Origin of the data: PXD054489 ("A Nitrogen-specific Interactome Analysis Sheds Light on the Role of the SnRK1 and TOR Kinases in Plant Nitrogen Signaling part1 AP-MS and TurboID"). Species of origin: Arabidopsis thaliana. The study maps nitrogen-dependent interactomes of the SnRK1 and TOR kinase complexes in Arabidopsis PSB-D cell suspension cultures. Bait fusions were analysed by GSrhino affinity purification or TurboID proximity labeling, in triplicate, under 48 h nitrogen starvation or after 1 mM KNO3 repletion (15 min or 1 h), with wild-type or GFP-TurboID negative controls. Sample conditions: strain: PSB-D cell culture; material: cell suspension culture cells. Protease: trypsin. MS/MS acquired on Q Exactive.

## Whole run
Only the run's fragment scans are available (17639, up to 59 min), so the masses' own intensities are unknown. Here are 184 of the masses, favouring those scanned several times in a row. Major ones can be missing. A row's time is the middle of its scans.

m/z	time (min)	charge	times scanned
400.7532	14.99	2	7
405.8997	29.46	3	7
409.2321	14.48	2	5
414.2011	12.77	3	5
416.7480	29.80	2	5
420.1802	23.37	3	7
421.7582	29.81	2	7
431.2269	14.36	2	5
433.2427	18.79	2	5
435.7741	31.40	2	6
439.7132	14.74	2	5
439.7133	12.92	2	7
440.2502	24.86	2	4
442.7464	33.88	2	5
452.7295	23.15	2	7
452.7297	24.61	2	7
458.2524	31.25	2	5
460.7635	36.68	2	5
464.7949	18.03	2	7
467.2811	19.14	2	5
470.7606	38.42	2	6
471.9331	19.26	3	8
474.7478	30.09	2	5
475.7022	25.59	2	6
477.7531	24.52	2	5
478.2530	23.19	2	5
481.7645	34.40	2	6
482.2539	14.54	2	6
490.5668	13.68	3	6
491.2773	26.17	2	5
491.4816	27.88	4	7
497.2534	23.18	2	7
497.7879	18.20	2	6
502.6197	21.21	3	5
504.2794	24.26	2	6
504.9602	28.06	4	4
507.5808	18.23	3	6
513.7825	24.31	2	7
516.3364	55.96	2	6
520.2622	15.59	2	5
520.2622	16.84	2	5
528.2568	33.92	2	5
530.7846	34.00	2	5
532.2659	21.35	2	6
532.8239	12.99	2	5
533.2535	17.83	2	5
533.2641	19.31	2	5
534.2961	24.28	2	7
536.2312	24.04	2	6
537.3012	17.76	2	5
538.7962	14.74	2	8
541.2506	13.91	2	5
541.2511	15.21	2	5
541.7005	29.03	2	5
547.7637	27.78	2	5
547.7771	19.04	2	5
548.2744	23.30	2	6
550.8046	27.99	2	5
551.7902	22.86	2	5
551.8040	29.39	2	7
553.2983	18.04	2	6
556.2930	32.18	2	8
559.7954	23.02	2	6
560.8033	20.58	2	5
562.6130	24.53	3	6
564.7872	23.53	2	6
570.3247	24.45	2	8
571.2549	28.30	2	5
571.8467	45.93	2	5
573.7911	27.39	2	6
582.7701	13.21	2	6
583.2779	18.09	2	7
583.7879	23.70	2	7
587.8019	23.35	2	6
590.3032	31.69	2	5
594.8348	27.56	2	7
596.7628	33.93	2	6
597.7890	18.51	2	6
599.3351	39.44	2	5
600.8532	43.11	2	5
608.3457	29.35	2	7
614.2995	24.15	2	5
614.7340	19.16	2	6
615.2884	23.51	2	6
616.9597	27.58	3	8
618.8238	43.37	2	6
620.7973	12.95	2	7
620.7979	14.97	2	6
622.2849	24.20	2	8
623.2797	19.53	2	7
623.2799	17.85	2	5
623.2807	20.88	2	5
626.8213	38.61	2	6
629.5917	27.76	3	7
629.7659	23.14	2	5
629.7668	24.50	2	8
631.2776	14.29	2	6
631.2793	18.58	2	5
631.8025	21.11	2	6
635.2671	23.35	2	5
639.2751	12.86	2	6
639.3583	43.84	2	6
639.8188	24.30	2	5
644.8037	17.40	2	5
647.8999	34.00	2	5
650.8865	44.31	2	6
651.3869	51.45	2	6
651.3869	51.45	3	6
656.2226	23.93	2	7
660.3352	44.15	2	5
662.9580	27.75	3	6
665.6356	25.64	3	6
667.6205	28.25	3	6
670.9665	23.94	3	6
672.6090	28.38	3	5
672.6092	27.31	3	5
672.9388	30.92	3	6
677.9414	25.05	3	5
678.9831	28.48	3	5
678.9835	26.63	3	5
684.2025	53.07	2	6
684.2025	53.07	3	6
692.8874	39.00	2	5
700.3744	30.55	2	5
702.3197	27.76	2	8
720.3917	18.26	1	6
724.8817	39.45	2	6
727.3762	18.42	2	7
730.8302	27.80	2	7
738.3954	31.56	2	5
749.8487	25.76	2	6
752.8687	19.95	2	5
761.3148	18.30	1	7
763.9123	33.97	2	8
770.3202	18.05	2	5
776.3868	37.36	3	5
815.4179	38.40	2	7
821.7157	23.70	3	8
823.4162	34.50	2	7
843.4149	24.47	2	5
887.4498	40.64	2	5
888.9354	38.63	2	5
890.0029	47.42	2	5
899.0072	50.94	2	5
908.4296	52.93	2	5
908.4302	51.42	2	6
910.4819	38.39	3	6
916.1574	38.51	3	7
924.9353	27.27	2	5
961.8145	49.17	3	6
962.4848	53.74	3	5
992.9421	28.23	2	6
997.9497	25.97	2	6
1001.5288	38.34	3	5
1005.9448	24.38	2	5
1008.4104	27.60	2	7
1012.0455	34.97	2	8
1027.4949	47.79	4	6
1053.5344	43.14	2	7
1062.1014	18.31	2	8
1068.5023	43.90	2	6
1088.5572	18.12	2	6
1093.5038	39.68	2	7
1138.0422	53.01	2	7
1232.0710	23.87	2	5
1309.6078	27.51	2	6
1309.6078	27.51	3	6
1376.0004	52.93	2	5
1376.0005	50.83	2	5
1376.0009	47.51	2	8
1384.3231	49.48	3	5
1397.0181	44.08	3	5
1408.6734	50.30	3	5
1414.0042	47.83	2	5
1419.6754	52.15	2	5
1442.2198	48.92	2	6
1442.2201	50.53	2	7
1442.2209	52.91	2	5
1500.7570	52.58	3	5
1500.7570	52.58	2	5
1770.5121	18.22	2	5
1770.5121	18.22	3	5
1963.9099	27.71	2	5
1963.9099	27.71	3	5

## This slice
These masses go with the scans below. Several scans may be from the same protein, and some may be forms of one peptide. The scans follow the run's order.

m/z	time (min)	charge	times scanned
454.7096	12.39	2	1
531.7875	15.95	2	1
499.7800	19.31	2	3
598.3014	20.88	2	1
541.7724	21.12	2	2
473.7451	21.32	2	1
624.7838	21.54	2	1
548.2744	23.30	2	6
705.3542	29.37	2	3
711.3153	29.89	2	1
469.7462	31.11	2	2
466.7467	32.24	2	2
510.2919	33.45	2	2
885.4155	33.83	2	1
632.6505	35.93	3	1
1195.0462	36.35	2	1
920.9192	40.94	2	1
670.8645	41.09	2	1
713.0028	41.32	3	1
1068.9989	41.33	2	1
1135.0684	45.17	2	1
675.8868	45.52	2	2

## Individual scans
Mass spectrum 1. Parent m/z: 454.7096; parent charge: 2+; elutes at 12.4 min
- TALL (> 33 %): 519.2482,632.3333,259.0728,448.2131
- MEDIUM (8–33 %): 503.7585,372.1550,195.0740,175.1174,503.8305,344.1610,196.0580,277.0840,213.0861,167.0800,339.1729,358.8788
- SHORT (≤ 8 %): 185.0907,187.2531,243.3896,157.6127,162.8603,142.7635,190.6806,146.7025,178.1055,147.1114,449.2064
Peak identities:
175.1174: y1
448.2131: y4
519.2482: y5
632.3333: y6
277.0840: b2
213.0861: b2-CH4SO
259.0728: b2-H2O
372.1550: b3-H2O
ID: EM[+15.9949]IAGSER
Match confidence: likely, 80%
Other candidates: n/a
Protein: Glutamate--tRNA ligase, cytoplasmic (At5g26710, O82462), if the peptide is right

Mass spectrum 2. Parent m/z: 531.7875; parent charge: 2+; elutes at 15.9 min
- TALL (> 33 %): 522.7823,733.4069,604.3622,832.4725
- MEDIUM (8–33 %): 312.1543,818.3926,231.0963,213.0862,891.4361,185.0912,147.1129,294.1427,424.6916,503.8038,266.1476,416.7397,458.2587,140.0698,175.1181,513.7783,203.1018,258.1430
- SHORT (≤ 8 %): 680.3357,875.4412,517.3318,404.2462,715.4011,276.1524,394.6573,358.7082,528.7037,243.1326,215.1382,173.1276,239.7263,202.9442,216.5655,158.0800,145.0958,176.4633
Peak identities:
147.1129: y1
276.1524: y2
404.2462: y3
517.3318: y4
604.3622: y5
733.4069: y6
832.4725: y7
416.7397: y7 2+
231.0963: b2
258.1430: y2-H2O
715.4011: y6-H2O
458.2587: y8-H2O 2+
213.0862: b2-H2O
312.1543: b3-H2O
203.1018: a2
522.7823: prec-H2O 2+
ID: ETVESLKEK
Match confidence: near certain, 99%
Other candidates: n/a
Protein: At5g19440 (At5g19440, Q29Q34)

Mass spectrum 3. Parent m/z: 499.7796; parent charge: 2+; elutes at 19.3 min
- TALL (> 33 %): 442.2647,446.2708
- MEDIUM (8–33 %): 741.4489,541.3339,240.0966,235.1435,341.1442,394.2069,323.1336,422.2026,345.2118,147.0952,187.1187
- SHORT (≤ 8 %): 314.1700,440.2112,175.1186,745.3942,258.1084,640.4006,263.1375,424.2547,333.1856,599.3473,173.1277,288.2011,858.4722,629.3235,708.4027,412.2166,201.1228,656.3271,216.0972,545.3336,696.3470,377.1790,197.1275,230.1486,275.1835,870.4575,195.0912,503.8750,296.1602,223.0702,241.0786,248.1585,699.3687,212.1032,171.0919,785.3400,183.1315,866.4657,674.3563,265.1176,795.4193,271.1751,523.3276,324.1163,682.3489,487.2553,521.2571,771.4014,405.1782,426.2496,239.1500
Peak identities:
248.1585: y2
345.2118: y3
442.2647: y4
541.3339: y5
640.4006: y6
741.4489: y7
258.1084: b2
230.1486: y2-H2O
424.2547: y4-H2O
523.3276: y5-H2O
426.2496: y8-H2O 2+
240.0966: b2-H2O
241.0786: b2-NH3
341.1442: b3-H2O
440.2112: b4-H2O
173.1277: TV-CO internal
197.1275: VP internal
201.1228: TV internal
296.1602: PPT internal
ID: EQTVVPPTK
Match confidence: near certain, 99%
Other candidates: n/a
Protein: Putative RNA polymerase II subunit B1 CTD phosphatase RPAP2 homolog (At5g26760, F4K1B1)

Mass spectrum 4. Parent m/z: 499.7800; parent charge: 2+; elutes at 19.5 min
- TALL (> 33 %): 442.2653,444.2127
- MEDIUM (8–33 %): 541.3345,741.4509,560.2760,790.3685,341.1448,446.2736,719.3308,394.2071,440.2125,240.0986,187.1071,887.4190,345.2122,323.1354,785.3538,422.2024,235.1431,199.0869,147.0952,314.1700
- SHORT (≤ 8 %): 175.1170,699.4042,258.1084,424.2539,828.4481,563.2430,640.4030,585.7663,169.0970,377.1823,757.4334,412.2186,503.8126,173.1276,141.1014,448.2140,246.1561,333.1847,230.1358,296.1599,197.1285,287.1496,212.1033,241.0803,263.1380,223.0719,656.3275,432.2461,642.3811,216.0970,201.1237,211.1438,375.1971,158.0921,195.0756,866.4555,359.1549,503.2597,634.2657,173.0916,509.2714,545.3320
The same precursor as scan 3 and at about the same time. Recurring here: that scan's b2, y3, y4, y5, y6 and y7.
Peak identities:
345.2122: y3
442.2653: y4
541.3345: y5
640.4030: y6
741.4509: y7
258.1084: b2
359.1549: b3
424.2539: y4-H2O
240.0986: b2-H2O
241.0803: b2-NH3
341.1448: b3-H2O
440.2125: b4-H2O
173.1276: TV-CO internal
197.1285: VP internal
201.1237: TV internal
296.1599: PPT internal
ID: EQTVVPPTK
Match confidence: near certain, 99%
Other candidates: n/a
Protein: Putative RNA polymerase II subunit B1 CTD phosphatase RPAP2 homolog (At5g26760, F4K1B1)

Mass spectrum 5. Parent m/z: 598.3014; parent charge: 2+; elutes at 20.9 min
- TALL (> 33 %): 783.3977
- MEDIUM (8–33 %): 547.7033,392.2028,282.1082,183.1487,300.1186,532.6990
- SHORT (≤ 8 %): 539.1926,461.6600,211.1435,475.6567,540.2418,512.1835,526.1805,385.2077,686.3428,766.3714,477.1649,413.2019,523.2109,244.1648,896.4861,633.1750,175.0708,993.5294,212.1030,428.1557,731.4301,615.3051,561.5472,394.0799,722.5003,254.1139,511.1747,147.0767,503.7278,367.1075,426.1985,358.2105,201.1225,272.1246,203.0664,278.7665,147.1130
Peak identities:
147.1130: y1
244.1648: y2
358.2105: y3
615.3051: y5
686.3428: y6
783.3977: y7
392.2028: y7 2+
896.4861: y8
993.5294: y9
203.0664: b2
300.1186: b3
413.2019: b4
766.3714: y7-NH3
282.1082: b3-H2O
175.0708: a2
272.1246: a3
385.2077: a4
183.1487: PI-CO internal
211.1435: PI internal
212.1030: NP internal
426.1985: PAEQ internal
540.2418: PAEQN internal
ID: DSPIPAEQNPK
Match confidence: near certain, 99%
Other candidates: n/a
Protein: Anaerobic nitrite reductase AHB1 (AHB1, O24520)

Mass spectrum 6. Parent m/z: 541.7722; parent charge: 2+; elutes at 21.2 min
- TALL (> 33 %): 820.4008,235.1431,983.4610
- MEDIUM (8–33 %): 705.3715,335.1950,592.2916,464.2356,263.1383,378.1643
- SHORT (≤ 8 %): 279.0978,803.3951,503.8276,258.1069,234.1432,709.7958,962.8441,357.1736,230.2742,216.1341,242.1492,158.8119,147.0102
Peak identities:
234.1432: y2
335.1950: y3
464.2356: y4
592.2916: y5
705.3715: y6
820.4008: y7
983.4610: y8
263.1383: b2
378.1643: b3
216.1341: y2-H2O
235.1431: a2
242.1492: LQ internal
258.1069: QE internal
279.0978: YD internal
357.1736: DLQ internal
ID: VYDLQETSK
Match confidence: near certain, 99%
Other candidates: n/a
Protein: Putative RNA polymerase II subunit B1 CTD phosphatase RPAP2 homolog (At5g26760, F4K1B1)

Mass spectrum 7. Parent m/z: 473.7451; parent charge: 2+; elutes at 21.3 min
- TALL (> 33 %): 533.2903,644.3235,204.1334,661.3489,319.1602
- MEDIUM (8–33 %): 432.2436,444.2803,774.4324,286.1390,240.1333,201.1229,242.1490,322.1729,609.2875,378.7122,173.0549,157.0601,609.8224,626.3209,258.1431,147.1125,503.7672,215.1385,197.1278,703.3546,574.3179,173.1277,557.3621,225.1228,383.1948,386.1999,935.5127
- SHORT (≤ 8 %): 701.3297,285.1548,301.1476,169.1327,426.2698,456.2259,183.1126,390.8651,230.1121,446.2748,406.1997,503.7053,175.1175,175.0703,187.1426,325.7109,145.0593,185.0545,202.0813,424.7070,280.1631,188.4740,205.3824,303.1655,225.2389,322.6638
Peak identities:
147.1125: y1
204.1334: y2
319.1602: y3
432.2436: y4
533.2903: y5
661.3489: y6
774.4324: y7
173.0549: b2
286.1390: b3
301.1476: y3-H2O
644.3235: y6-NH3
322.1729: y6-H2O 2+
322.6638: y6-NH3 2+
378.7122: y7-H2O 2+
145.0593: a2
258.1431: a3
187.1426: TL-CO internal
197.1278: TL-H2O internal
215.1385: TL internal
230.1121: QT internal
242.1490: LQ internal
ID: GDLQTLDGK
Match confidence: near certain, 99%
Other candidates: n/a
Protein: Putative RNA polymerase II subunit B1 CTD phosphatase RPAP2 homolog (At5g26760, F4K1B1)

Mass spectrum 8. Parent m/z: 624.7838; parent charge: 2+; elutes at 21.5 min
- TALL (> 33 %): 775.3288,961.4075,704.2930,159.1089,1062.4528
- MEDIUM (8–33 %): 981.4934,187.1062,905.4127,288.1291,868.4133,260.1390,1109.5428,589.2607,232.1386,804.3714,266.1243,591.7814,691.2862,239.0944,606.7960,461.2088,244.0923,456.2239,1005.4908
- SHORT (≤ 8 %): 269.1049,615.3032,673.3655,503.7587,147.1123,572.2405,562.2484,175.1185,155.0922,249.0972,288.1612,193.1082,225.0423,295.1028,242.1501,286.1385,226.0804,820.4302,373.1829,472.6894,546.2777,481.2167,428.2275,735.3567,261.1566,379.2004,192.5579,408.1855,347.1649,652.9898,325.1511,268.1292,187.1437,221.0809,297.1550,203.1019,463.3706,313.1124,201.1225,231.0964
Peak identities:
175.1185: y1
232.1386: y2
347.1649: y3
461.2088: y4
589.2607: y5
704.2930: y6
775.3288: y7
961.4075: y8
1062.4528: y9
187.1062: b2
572.2405: y5-NH3
472.6894: y8-NH3 2+
456.2239: b4-H2O
159.1089: a2
201.1225: VT internal
244.0923: DQ internal
ID: SVTWADQNDGR
Match confidence: near certain, 99%
Other candidates: n/a
Protein: Putative RNA polymerase II subunit B1 CTD phosphatase RPAP2 homolog (At5g26760, F4K1B1)

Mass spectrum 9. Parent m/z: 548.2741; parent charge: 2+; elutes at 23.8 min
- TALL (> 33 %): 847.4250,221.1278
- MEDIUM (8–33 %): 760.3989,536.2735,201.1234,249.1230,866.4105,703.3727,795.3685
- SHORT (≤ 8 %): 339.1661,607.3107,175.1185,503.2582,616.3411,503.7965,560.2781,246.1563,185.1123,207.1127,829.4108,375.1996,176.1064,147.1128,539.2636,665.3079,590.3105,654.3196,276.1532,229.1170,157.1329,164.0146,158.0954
Peak identities:
175.1185: y1
246.1563: y2
375.1996: y3
503.2582: y4
616.3411: y5
703.3727: y6
760.3989: y7
847.4250: y8
249.1230: b2
158.0954: y1-NH3
829.4108: y8-H2O
221.1278: a2
539.2636: prec-H2O 2+
201.1234: SL internal
ID: TFSGSLQEAR
Match confidence: near certain, 99%
Other candidates: n/a
Protein: Putative RNA polymerase II subunit B1 CTD phosphatase RPAP2 homolog (At5g26760, F4K1B1)

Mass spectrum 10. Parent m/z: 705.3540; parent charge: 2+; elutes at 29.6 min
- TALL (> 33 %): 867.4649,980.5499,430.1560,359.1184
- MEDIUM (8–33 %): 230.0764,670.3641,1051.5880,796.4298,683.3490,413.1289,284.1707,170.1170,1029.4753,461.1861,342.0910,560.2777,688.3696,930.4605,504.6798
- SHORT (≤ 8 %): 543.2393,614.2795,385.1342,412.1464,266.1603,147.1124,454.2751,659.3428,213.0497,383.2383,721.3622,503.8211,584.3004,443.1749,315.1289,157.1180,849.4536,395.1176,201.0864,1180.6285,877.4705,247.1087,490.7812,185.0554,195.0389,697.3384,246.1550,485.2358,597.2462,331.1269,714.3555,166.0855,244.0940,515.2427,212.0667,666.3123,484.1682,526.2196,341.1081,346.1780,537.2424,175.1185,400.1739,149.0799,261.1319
Peak identities:
147.1124: y1
284.1707: y2
383.2383: y3
454.2751: y4
683.3490: y6
796.4298: y7
867.4649: y8
980.5499: y9
490.7812: y9 2+
1051.5880: y10
1180.6285: y11
230.0764: b2
359.1184: b3
430.1560: b4
543.2393: b5
614.2795: b6
266.1603: y2-H2O
666.3123: y6-NH3
849.4536: y8-H2O
212.0667: b2-H2O
213.0497: b2-NH3
341.1081: b3-H2O
342.0910: b3-NH3
412.1464: b4-H2O
413.1289: b4-NH3
597.2462: b6-NH3
331.1269: a3
515.2427: a5
201.0864: EA internal
244.0940: NE internal
315.1289: NEA internal
ID: DNEAIAINDAVHK
Match confidence: near certain, 99%
Other candidates: n/a
Protein: Putative RNA polymerase II subunit B1 CTD phosphatase RPAP2 homolog (At5g26760, F4K1B1)

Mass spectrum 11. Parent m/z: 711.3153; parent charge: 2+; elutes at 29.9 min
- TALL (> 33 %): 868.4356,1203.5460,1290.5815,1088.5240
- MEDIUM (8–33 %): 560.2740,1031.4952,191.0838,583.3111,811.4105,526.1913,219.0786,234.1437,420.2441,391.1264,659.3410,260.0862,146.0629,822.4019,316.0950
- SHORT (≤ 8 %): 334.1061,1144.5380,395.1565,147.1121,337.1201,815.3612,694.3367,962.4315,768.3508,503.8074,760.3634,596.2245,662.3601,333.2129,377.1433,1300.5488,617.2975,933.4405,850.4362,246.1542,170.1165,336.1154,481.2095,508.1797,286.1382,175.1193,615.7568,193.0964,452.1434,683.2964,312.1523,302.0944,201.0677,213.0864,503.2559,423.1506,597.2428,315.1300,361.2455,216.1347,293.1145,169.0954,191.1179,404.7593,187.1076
Peak identities:
147.1121: y1
234.1437: y2
333.2129: y3
420.2441: y4
583.3111: y5
811.4105: y7
868.4356: y8
1031.4952: y9
1088.5240: y10
1203.5460: y11
1290.5815: y12
219.0786: b2
334.1061: b3
391.1264: b4
216.1347: y2-H2O
694.3367: y6-H2O
850.4362: y8-H2O
201.0677: b2-H2O
316.0950: b3-H2O
191.0838: a2
169.0954: SV-H2O internal
187.1076: SV internal
260.0862: SDG internal
286.1382: GVE internal
293.1145: EY internal
336.1154: DGY internal
423.1506: SDGY internal
ID: MSDGYGVEYSVSK
Match confidence: near certain, 99%
Other candidates: n/a
Protein: Putative RNA polymerase II subunit B1 CTD phosphatase RPAP2 homolog (At5g26760, F4K1B1)

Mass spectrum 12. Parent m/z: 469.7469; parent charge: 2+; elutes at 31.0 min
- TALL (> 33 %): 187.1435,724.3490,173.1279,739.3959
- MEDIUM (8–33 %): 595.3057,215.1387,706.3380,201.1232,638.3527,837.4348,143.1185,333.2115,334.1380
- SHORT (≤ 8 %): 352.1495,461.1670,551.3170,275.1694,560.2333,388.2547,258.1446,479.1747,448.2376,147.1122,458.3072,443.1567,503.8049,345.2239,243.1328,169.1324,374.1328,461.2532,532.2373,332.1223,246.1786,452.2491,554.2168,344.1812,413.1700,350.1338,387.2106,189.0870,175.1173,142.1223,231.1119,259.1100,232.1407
Peak identities:
147.1122: y1
246.1786: y2
333.2115: y3
448.2376: y4
595.3057: y5
724.3490: y6
837.4348: y7
215.1387: b2
344.1812: b3
706.3380: y6-H2O
187.1435: a2
243.1328: LE internal
332.1223: FDS-H2O internal
350.1338: FDS internal
479.1747: EFDS internal
ID: TLEFDSVK
Match confidence: near certain, 99%
Other candidates: n/a
Protein: Putative RNA polymerase II subunit B1 CTD phosphatase RPAP2 homolog (At5g26760, F4K1B1)

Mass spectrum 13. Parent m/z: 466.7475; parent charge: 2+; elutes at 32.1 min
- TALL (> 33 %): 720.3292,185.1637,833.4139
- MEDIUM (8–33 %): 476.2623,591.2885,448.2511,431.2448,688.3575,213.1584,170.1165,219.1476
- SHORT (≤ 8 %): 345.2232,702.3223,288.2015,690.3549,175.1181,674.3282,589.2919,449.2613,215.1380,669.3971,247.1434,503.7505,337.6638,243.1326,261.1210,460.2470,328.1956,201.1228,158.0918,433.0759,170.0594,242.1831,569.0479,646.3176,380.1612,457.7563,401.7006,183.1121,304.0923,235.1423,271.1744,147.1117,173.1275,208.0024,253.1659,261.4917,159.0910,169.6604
Peak identities:
175.1181: y1
288.2015: y2
345.2232: y3
476.2623: y4
591.2885: y5
720.3292: y6
833.4139: y7
213.1584: b2
158.0918: y1-NH3
271.1744: y2-NH3
328.1956: y3-NH3
702.3223: y6-H2O
185.1637: a2
215.1380: LE-CO internal
243.1326: LE internal
304.0923: DMG internal
ID: VLEDMGLR
Match confidence: near certain, 99%
Other candidates: n/a
Protein: Glutamate--tRNA ligase, cytoplasmic (At5g26710, O82462)

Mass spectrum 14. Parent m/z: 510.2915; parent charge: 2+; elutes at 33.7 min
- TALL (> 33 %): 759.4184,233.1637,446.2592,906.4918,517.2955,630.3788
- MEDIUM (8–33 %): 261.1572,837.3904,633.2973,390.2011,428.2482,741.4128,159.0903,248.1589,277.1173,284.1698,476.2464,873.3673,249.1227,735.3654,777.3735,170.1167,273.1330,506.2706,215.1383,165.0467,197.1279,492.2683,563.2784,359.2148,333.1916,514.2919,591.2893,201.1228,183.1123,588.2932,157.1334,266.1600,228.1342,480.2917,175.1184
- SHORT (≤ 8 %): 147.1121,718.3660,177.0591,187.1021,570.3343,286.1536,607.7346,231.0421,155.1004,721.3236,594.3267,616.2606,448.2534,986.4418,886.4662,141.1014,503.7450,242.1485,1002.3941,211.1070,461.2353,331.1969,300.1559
Peak identities:
147.1121: y1
248.1589: y2
446.2592: y4
517.2955: y5
630.3788: y6
759.4184: y7
906.4918: y8
261.1572: b2
390.2011: b3
331.1969: y3-H2O
428.2482: y4-H2O
741.4128: y7-H2O
233.1637: a2
249.1227: FE-CO internal
277.1173: FE internal
300.1559: PTT internal
461.2353: FEIA internal
ID: IFEIAPTTK
Match confidence: near certain, 99%
Other candidates: n/a
Protein: Anaerobic nitrite reductase AHB1 (AHB1, O24520)

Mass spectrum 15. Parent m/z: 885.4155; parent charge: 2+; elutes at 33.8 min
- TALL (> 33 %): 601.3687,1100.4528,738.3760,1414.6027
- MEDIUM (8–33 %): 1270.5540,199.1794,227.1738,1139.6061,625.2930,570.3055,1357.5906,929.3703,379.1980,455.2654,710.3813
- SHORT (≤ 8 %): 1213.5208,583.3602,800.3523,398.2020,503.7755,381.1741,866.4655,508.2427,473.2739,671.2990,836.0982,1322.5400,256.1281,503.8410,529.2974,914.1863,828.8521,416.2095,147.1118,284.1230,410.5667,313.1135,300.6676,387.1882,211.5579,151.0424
Peak identities:
147.1118: y1
379.1980: y3
508.2427: y4
671.2990: y5
800.3523: y6
929.3703: y7
1100.4528: y9
1213.5208: y10
1270.5540: y11
1357.5906: y12
1414.6027: y13
227.1738: b2
199.1794: a2
ID: ILEGSGIGNEEYETMK
Match confidence: near certain, 99%
Other candidates: n/a
Protein: Putative RNA polymerase II subunit B1 CTD phosphatase RPAP2 homolog (At5g26760, F4K1B1)

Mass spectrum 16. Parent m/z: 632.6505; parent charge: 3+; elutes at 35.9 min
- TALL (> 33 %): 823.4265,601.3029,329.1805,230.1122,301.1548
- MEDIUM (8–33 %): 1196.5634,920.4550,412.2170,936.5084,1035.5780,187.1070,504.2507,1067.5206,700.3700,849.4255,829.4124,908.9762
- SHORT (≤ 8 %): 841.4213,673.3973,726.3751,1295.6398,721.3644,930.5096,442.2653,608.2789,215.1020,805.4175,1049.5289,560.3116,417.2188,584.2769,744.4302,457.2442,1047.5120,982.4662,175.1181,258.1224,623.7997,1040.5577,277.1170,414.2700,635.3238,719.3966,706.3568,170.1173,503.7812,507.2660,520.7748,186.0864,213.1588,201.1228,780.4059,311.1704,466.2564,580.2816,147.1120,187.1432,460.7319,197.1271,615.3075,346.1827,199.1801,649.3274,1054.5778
Peak identities:
175.1181: y1
346.1827: y3
417.2188: y4
504.2507: y5
601.3029: y6
301.1548: y6 2+
700.3700: y7
829.4124: y8
1047.5120: y10
841.4213: y16 2+
215.1020: b2
608.2789: b6
721.3644: b7
849.4255: b8
920.4550: b9
460.7319: b9 2+
1067.5206: b10
1196.5634: b11
1295.6398: b12
584.2769: y6-NH3
187.1070: a2
580.2816: a6
186.0864: AN internal
197.1271: VP internal
277.1170: FE internal
ID: DVANAHIQAFEVPSANGR
Match confidence: near certain, 99%
Other candidates: n/a
Protein: At5g19440 (At5g19440, Q29Q34)
Probable second peptide in the scan: TQVIPPLPEDR [z=2] - b2 230.1122, b3 329.1805, b4 442.2653, y6 726.3751, y7 823.4265, y8 936.5084, y9 1035.5780

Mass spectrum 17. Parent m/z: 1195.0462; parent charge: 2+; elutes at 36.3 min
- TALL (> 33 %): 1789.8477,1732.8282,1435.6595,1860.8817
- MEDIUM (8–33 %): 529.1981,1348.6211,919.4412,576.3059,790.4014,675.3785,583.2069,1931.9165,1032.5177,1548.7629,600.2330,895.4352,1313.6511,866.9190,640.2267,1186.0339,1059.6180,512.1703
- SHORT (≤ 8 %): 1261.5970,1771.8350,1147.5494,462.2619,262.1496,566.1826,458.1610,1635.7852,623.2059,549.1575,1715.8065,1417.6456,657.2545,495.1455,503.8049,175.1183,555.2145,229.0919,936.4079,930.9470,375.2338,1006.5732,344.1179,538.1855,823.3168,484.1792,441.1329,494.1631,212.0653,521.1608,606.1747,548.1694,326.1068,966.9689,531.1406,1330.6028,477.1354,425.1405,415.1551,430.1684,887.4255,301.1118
Peak identities:
175.1183: y1
262.1496: y2
375.2338: y3
462.2619: y4
576.3059: y5
675.3785: y6
790.4014: y7
919.4412: y8
1032.5177: y9
1147.5494: y10
1261.5970: y11
1348.6211: y12
1435.6595: y13
1635.7852: y15
1732.8282: y16
866.9190: y16 2+
1789.8477: y17
895.4352: y17 2+
1860.8817: y18
930.9470: y18 2+
1931.9165: y19
229.0919: b2
344.1179: b3
458.1610: b4
529.1981: b5
600.2330: b6
657.2545: b7
1417.6456: y13-H2O
1715.8065: y16-NH3
1771.8350: y17-H2O
212.0653: b2-NH3
326.1068: b3-H2O
441.1329: b4-NH3
512.1703: b5-NH3
583.2069: b6-NH3
640.2267: b7-NH3
936.4079: b10-H2O
430.1684: a4
1186.0339: prec-H2O 2+
301.1118: DNA internal
415.1551: NDNA internal
ID: NNDNAAGPSLSSNDIEDVNSLSR
Match confidence: near certain, 99%
Other candidates: n/a
Protein: Putative RNA polymerase II subunit B1 CTD phosphatase RPAP2 homolog (At5g26760, F4K1B1)

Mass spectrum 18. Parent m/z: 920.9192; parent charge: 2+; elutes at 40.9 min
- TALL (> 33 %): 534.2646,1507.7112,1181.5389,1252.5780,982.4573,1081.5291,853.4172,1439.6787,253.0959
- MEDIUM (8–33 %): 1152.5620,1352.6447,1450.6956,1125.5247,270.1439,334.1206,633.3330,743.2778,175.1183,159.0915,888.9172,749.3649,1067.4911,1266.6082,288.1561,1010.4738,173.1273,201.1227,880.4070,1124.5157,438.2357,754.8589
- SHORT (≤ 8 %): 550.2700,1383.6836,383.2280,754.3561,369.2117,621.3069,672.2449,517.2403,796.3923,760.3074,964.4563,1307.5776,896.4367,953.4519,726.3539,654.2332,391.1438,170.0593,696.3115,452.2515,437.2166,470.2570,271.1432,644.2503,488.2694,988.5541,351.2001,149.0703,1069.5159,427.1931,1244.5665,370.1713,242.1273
Peak identities:
175.1183: y1
437.2166: y3
534.2646: y4
633.3330: y5
796.3923: y6
853.4172: y7
982.4573: y8
1081.5291: y9
1152.5620: y10
1266.6082: y11
1450.6956: y13
1507.7112: y14
754.3561: y14 2+
334.1206: b2
391.1438: b3
760.3074: b7
1307.5776: b12
517.2403: y4-NH3
964.4563: y8-H2O
672.2449: b6-NH3
696.3115: b7-CH4SO
743.2778: b7-NH3
888.9172: prec-CH4SO 2+
370.1713: PSNA internal
159.0915: immonium W
754.8589: y14 2+ isotope
ID: WM[+15.9949]GPSNAVEGYVPFDR
Match confidence: near certain, 98%
Other candidates: n/a
Protein: Putative RNA polymerase II subunit B1 CTD phosphatase RPAP2 homolog (At5g26760, F4K1B1)
Probable second peptide in the scan: SISISVAGGGGGFGAAGGFGGR [z=2] - b2 201.1227, b3 288.1561, b5 488.2694, y6 550.2700, y7 621.3069, y9 749.3649, y10 896.4367, y11 953.4519, y12 1010.4738, y13 1067.4911, y14 1124.5157, y15 1181.5389, y16 1252.5780

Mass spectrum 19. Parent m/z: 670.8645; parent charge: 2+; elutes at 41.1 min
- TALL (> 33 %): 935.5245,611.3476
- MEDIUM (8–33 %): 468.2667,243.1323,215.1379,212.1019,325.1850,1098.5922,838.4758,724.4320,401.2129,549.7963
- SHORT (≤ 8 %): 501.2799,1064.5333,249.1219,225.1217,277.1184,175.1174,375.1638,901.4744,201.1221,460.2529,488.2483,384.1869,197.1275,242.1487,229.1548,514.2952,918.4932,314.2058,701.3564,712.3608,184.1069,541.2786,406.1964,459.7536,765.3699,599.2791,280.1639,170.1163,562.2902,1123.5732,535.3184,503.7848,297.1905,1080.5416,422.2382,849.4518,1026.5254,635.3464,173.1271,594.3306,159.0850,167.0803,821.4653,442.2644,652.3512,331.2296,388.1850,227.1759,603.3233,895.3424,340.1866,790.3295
Peak identities:
175.1174: y1
401.2129: y3
514.2952: y4
611.3476: y5
724.4320: y6
838.4758: y7
935.5245: y8
468.2667: y8 2+
1098.5922: y9
549.7963: y9 2+
243.1323: b2
406.1964: b3
384.1869: y3-NH3
918.4932: y8-NH3
459.7536: y8-NH3 2+
541.2786: y9-NH3 2+
225.1217: b2-H2O
388.1850: b3-H2O
599.2791: b5-H2O
712.3608: b6-H2O
215.1379: a2
184.1069: PN-CO internal
212.1019: PN internal
325.1850: PNL internal
340.1866: LPE internal
375.1638: YPN internal
422.2382: PNLP internal
488.2483: LYPN internal
535.3184: PNLPL internal
ID: ELYPNLPLPER
Match confidence: near certain, 99%
Other candidates: n/a
Protein: At5g19440 (At5g19440, Q29Q34)

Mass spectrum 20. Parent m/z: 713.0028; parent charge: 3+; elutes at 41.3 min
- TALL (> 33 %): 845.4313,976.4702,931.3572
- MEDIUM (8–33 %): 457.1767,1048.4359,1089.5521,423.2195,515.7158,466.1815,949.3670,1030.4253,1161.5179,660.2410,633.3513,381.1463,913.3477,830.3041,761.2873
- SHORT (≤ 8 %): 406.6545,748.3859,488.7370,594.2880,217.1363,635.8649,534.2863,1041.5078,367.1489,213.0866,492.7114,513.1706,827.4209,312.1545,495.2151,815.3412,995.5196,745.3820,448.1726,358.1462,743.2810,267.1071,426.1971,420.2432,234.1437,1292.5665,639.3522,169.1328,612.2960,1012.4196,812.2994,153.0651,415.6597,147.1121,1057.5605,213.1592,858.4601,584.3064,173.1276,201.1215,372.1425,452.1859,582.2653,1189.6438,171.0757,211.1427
Peak identities:
147.1121: y1
234.1437: y2
420.2432: y4
534.2863: y5
633.3513: y6
748.3859: y7
845.4313: y8
423.2195: y8 2+
976.4702: y9
488.7370: y9 2+
1089.5521: y10
267.1071: b2
513.1706: b4
660.2410: b5
761.2873: b6
381.1463: b6 2+
949.3670: b8
1048.4359: b9
1161.5179: b10
1292.5665: b11
827.4209: y8-H2O
743.2810: b6-H2O
372.1425: b6-H2O 2+
830.3041: b7-H2O
415.6597: b7-H2O 2+
931.3572: b8-H2O
466.1815: b8-H2O 2+
1030.4253: b9-H2O
515.7158: b9-H2O 2+
173.1276: TV-CO internal
201.1215: TV internal
213.0866: PD internal
213.1592: VI internal
312.1545: PDV internal
426.1971: PDVN internal
612.2960: PDVNSV internal
ID: HEMDFTSTVIMPDVNSVSK
Match confidence: near certain, 99%
Other candidates: n/a
Protein: Putative RNA polymerase II subunit B1 CTD phosphatase RPAP2 homolog (At5g26760, F4K1B1)

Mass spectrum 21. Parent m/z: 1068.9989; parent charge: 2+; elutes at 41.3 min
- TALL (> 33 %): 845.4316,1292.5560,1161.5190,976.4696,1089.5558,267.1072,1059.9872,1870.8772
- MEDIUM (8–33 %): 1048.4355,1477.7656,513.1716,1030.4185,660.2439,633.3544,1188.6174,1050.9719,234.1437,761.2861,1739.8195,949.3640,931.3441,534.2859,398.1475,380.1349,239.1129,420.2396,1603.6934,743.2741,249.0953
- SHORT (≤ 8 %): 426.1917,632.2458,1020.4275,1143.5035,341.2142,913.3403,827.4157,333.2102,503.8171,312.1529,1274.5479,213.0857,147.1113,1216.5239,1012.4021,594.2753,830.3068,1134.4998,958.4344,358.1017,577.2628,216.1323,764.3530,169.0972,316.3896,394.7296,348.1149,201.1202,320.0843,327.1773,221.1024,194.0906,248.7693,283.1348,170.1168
Same neutral mass as scan 20, at another charge and at about the same time. Recurring here: that scan's y1, y2, y4, y5, y6, y8, y9 and y10.
Peak identities:
147.1113: y1
234.1437: y2
333.2102: y3
420.2396: y4
534.2859: y5
633.3544: y6
845.4316: y8
976.4696: y9
1089.5558: y10
1188.6174: y11
1477.7656: y14
1739.8195: y16
1870.8772: y17
267.1072: b2
398.1475: b3
513.1716: b4
660.2439: b5
761.2861: b6
949.3640: b8
1048.4355: b9
1161.5190: b10
1292.5560: b11
1603.6934: b14
216.1323: y2-H2O
827.4157: y8-H2O
249.0953: b2-H2O
380.1349: b3-H2O
743.2741: b6-H2O
830.3068: b7-H2O
931.3441: b8-H2O
1030.4185: b9-H2O
1143.5035: b10-H2O
1274.5479: b11-H2O
239.1129: a2
632.2458: a5
1059.9872: prec-H2O 2+
201.1202: TV internal
213.0857: PD internal
312.1529: PDV internal
ID: HEMDFTSTVIMPDVNSVSK
Match confidence: near certain, 99%
Other candidates: n/a
Protein: Putative RNA polymerase II subunit B1 CTD phosphatase RPAP2 homolog (At5g26760, F4K1B1)

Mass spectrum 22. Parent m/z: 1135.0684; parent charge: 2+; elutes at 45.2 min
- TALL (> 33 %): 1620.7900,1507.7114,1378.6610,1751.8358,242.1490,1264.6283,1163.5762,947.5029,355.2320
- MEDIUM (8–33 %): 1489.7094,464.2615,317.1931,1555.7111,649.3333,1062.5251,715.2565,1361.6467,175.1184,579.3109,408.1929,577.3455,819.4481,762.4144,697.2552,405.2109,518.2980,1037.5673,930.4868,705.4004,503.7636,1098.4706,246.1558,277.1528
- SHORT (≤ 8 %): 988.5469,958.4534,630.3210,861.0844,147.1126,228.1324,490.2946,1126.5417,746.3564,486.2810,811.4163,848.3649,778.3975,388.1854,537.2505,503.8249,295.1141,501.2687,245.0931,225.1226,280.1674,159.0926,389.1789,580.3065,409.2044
Peak identities:
175.1184: y1
246.1558: y2
317.1931: y3
464.2615: y4
577.3455: y5
705.4004: y6
819.4481: y7
947.5029: y8
1062.5251: y9
1163.5762: y10
1264.6283: y11
1378.6610: y12
1507.7114: y13
1620.7900: y14
1751.8358: y15
242.1490: b2
355.2320: b3
518.2980: b4
649.3333: b5
762.4144: b6
930.4868: y8-NH3
1361.6467: y12-NH3
1489.7094: y13-H2O
225.1226: b2-NH3
501.2687: b4-NH3
1126.5417: prec-NH3 2+
277.1528: LY internal
405.2109: QLY internal
408.1929: LYM internal
ID: LQLYMLENTTDQNQLFAAR
Match confidence: near certain, 99%
Other candidates: n/a
Protein: Putative RNA polymerase II subunit B1 CTD phosphatase RPAP2 homolog (At5g26760, F4K1B1)

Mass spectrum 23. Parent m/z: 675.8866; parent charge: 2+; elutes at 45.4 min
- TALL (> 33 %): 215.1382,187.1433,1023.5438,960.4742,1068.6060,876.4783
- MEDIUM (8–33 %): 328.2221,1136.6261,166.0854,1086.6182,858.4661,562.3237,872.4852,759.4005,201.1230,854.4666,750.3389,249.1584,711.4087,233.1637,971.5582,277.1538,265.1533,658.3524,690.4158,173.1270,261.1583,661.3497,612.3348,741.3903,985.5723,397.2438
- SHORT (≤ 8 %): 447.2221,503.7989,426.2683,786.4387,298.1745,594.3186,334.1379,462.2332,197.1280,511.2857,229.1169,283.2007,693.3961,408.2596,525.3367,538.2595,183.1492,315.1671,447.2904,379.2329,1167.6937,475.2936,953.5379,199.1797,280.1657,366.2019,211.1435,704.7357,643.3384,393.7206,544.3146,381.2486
Peak identities: nothing assigned
ID: not identified

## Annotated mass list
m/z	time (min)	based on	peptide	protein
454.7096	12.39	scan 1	EM[+15.9949]IAGSER (uncertain)	At5g26710, if the peptide is right
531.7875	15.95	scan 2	ETVESLKEK	At5g19440 (Q29Q34)
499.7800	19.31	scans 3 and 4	EQTVVPPTK	At5g26760
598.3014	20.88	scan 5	DSPIPAEQNPK	AHB1
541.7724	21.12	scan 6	VYDLQETSK	At5g26760
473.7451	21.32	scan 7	GDLQTLDGK	At5g26760
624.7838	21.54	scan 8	SVTWADQNDGR	At5g26760
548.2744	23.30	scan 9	TFSGSLQEAR	At5g26760
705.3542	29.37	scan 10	DNEAIAINDAVHK	At5g26760
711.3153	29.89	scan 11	MSDGYGVEYSVSK	At5g26760
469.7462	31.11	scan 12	TLEFDSVK	At5g26760
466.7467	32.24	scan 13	VLEDMGLR	At5g26710
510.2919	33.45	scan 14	IFEIAPTTK	AHB1
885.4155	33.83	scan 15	ILEGSGIGNEEYETMK	At5g26760
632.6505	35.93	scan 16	DVANAHIQAFEVPSANGR	At5g19440 (Q29Q34)
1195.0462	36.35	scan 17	NNDNAAGPSLSSNDIEDVNSLSR	At5g26760
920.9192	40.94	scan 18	WM[+15.9949]GPSNAVEGYVPFDR	At5g26760
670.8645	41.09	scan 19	ELYPNLPLPER	At5g19440 (Q29Q34)
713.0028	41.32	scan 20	HEMDFTSTVIMPDVNSVSK	At5g26760
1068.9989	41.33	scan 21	HEMDFTSTVIMPDVNSVSK	At5g26760
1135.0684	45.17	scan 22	LQLYMLENTTDQNQLFAAR	At5g26760
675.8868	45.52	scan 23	unlabelled	-

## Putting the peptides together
- Scans 2, 16 and 19: 3 peptides of At5g19440 (At5g19440, Q29Q34). These scans cover residues 233-250, 269-279 and 313-321 of its 326 residues.
- Scans 3, 4, 6, 7, 8, 9, 10, 11, 12, 15, 17, 18, 20, 21 and 22: 13 peptides of Putative RNA polymerase II subunit B1 CTD phosphatase RPAP2 homolog (At5g26760, F4K1B1). These scans cover residues 4-35, 84-92, 104-121, 168-183, 201-219, 244-252, 314-326, 342-350, 429-439, 447-469 and 702-717 of its 735 residues.
- Scans 5 and 14: 2 peptides of Anaerobic nitrite reductase AHB1 (AHB1, O24520). These scans cover residues 39-47 and 55-65 of its 160 residues.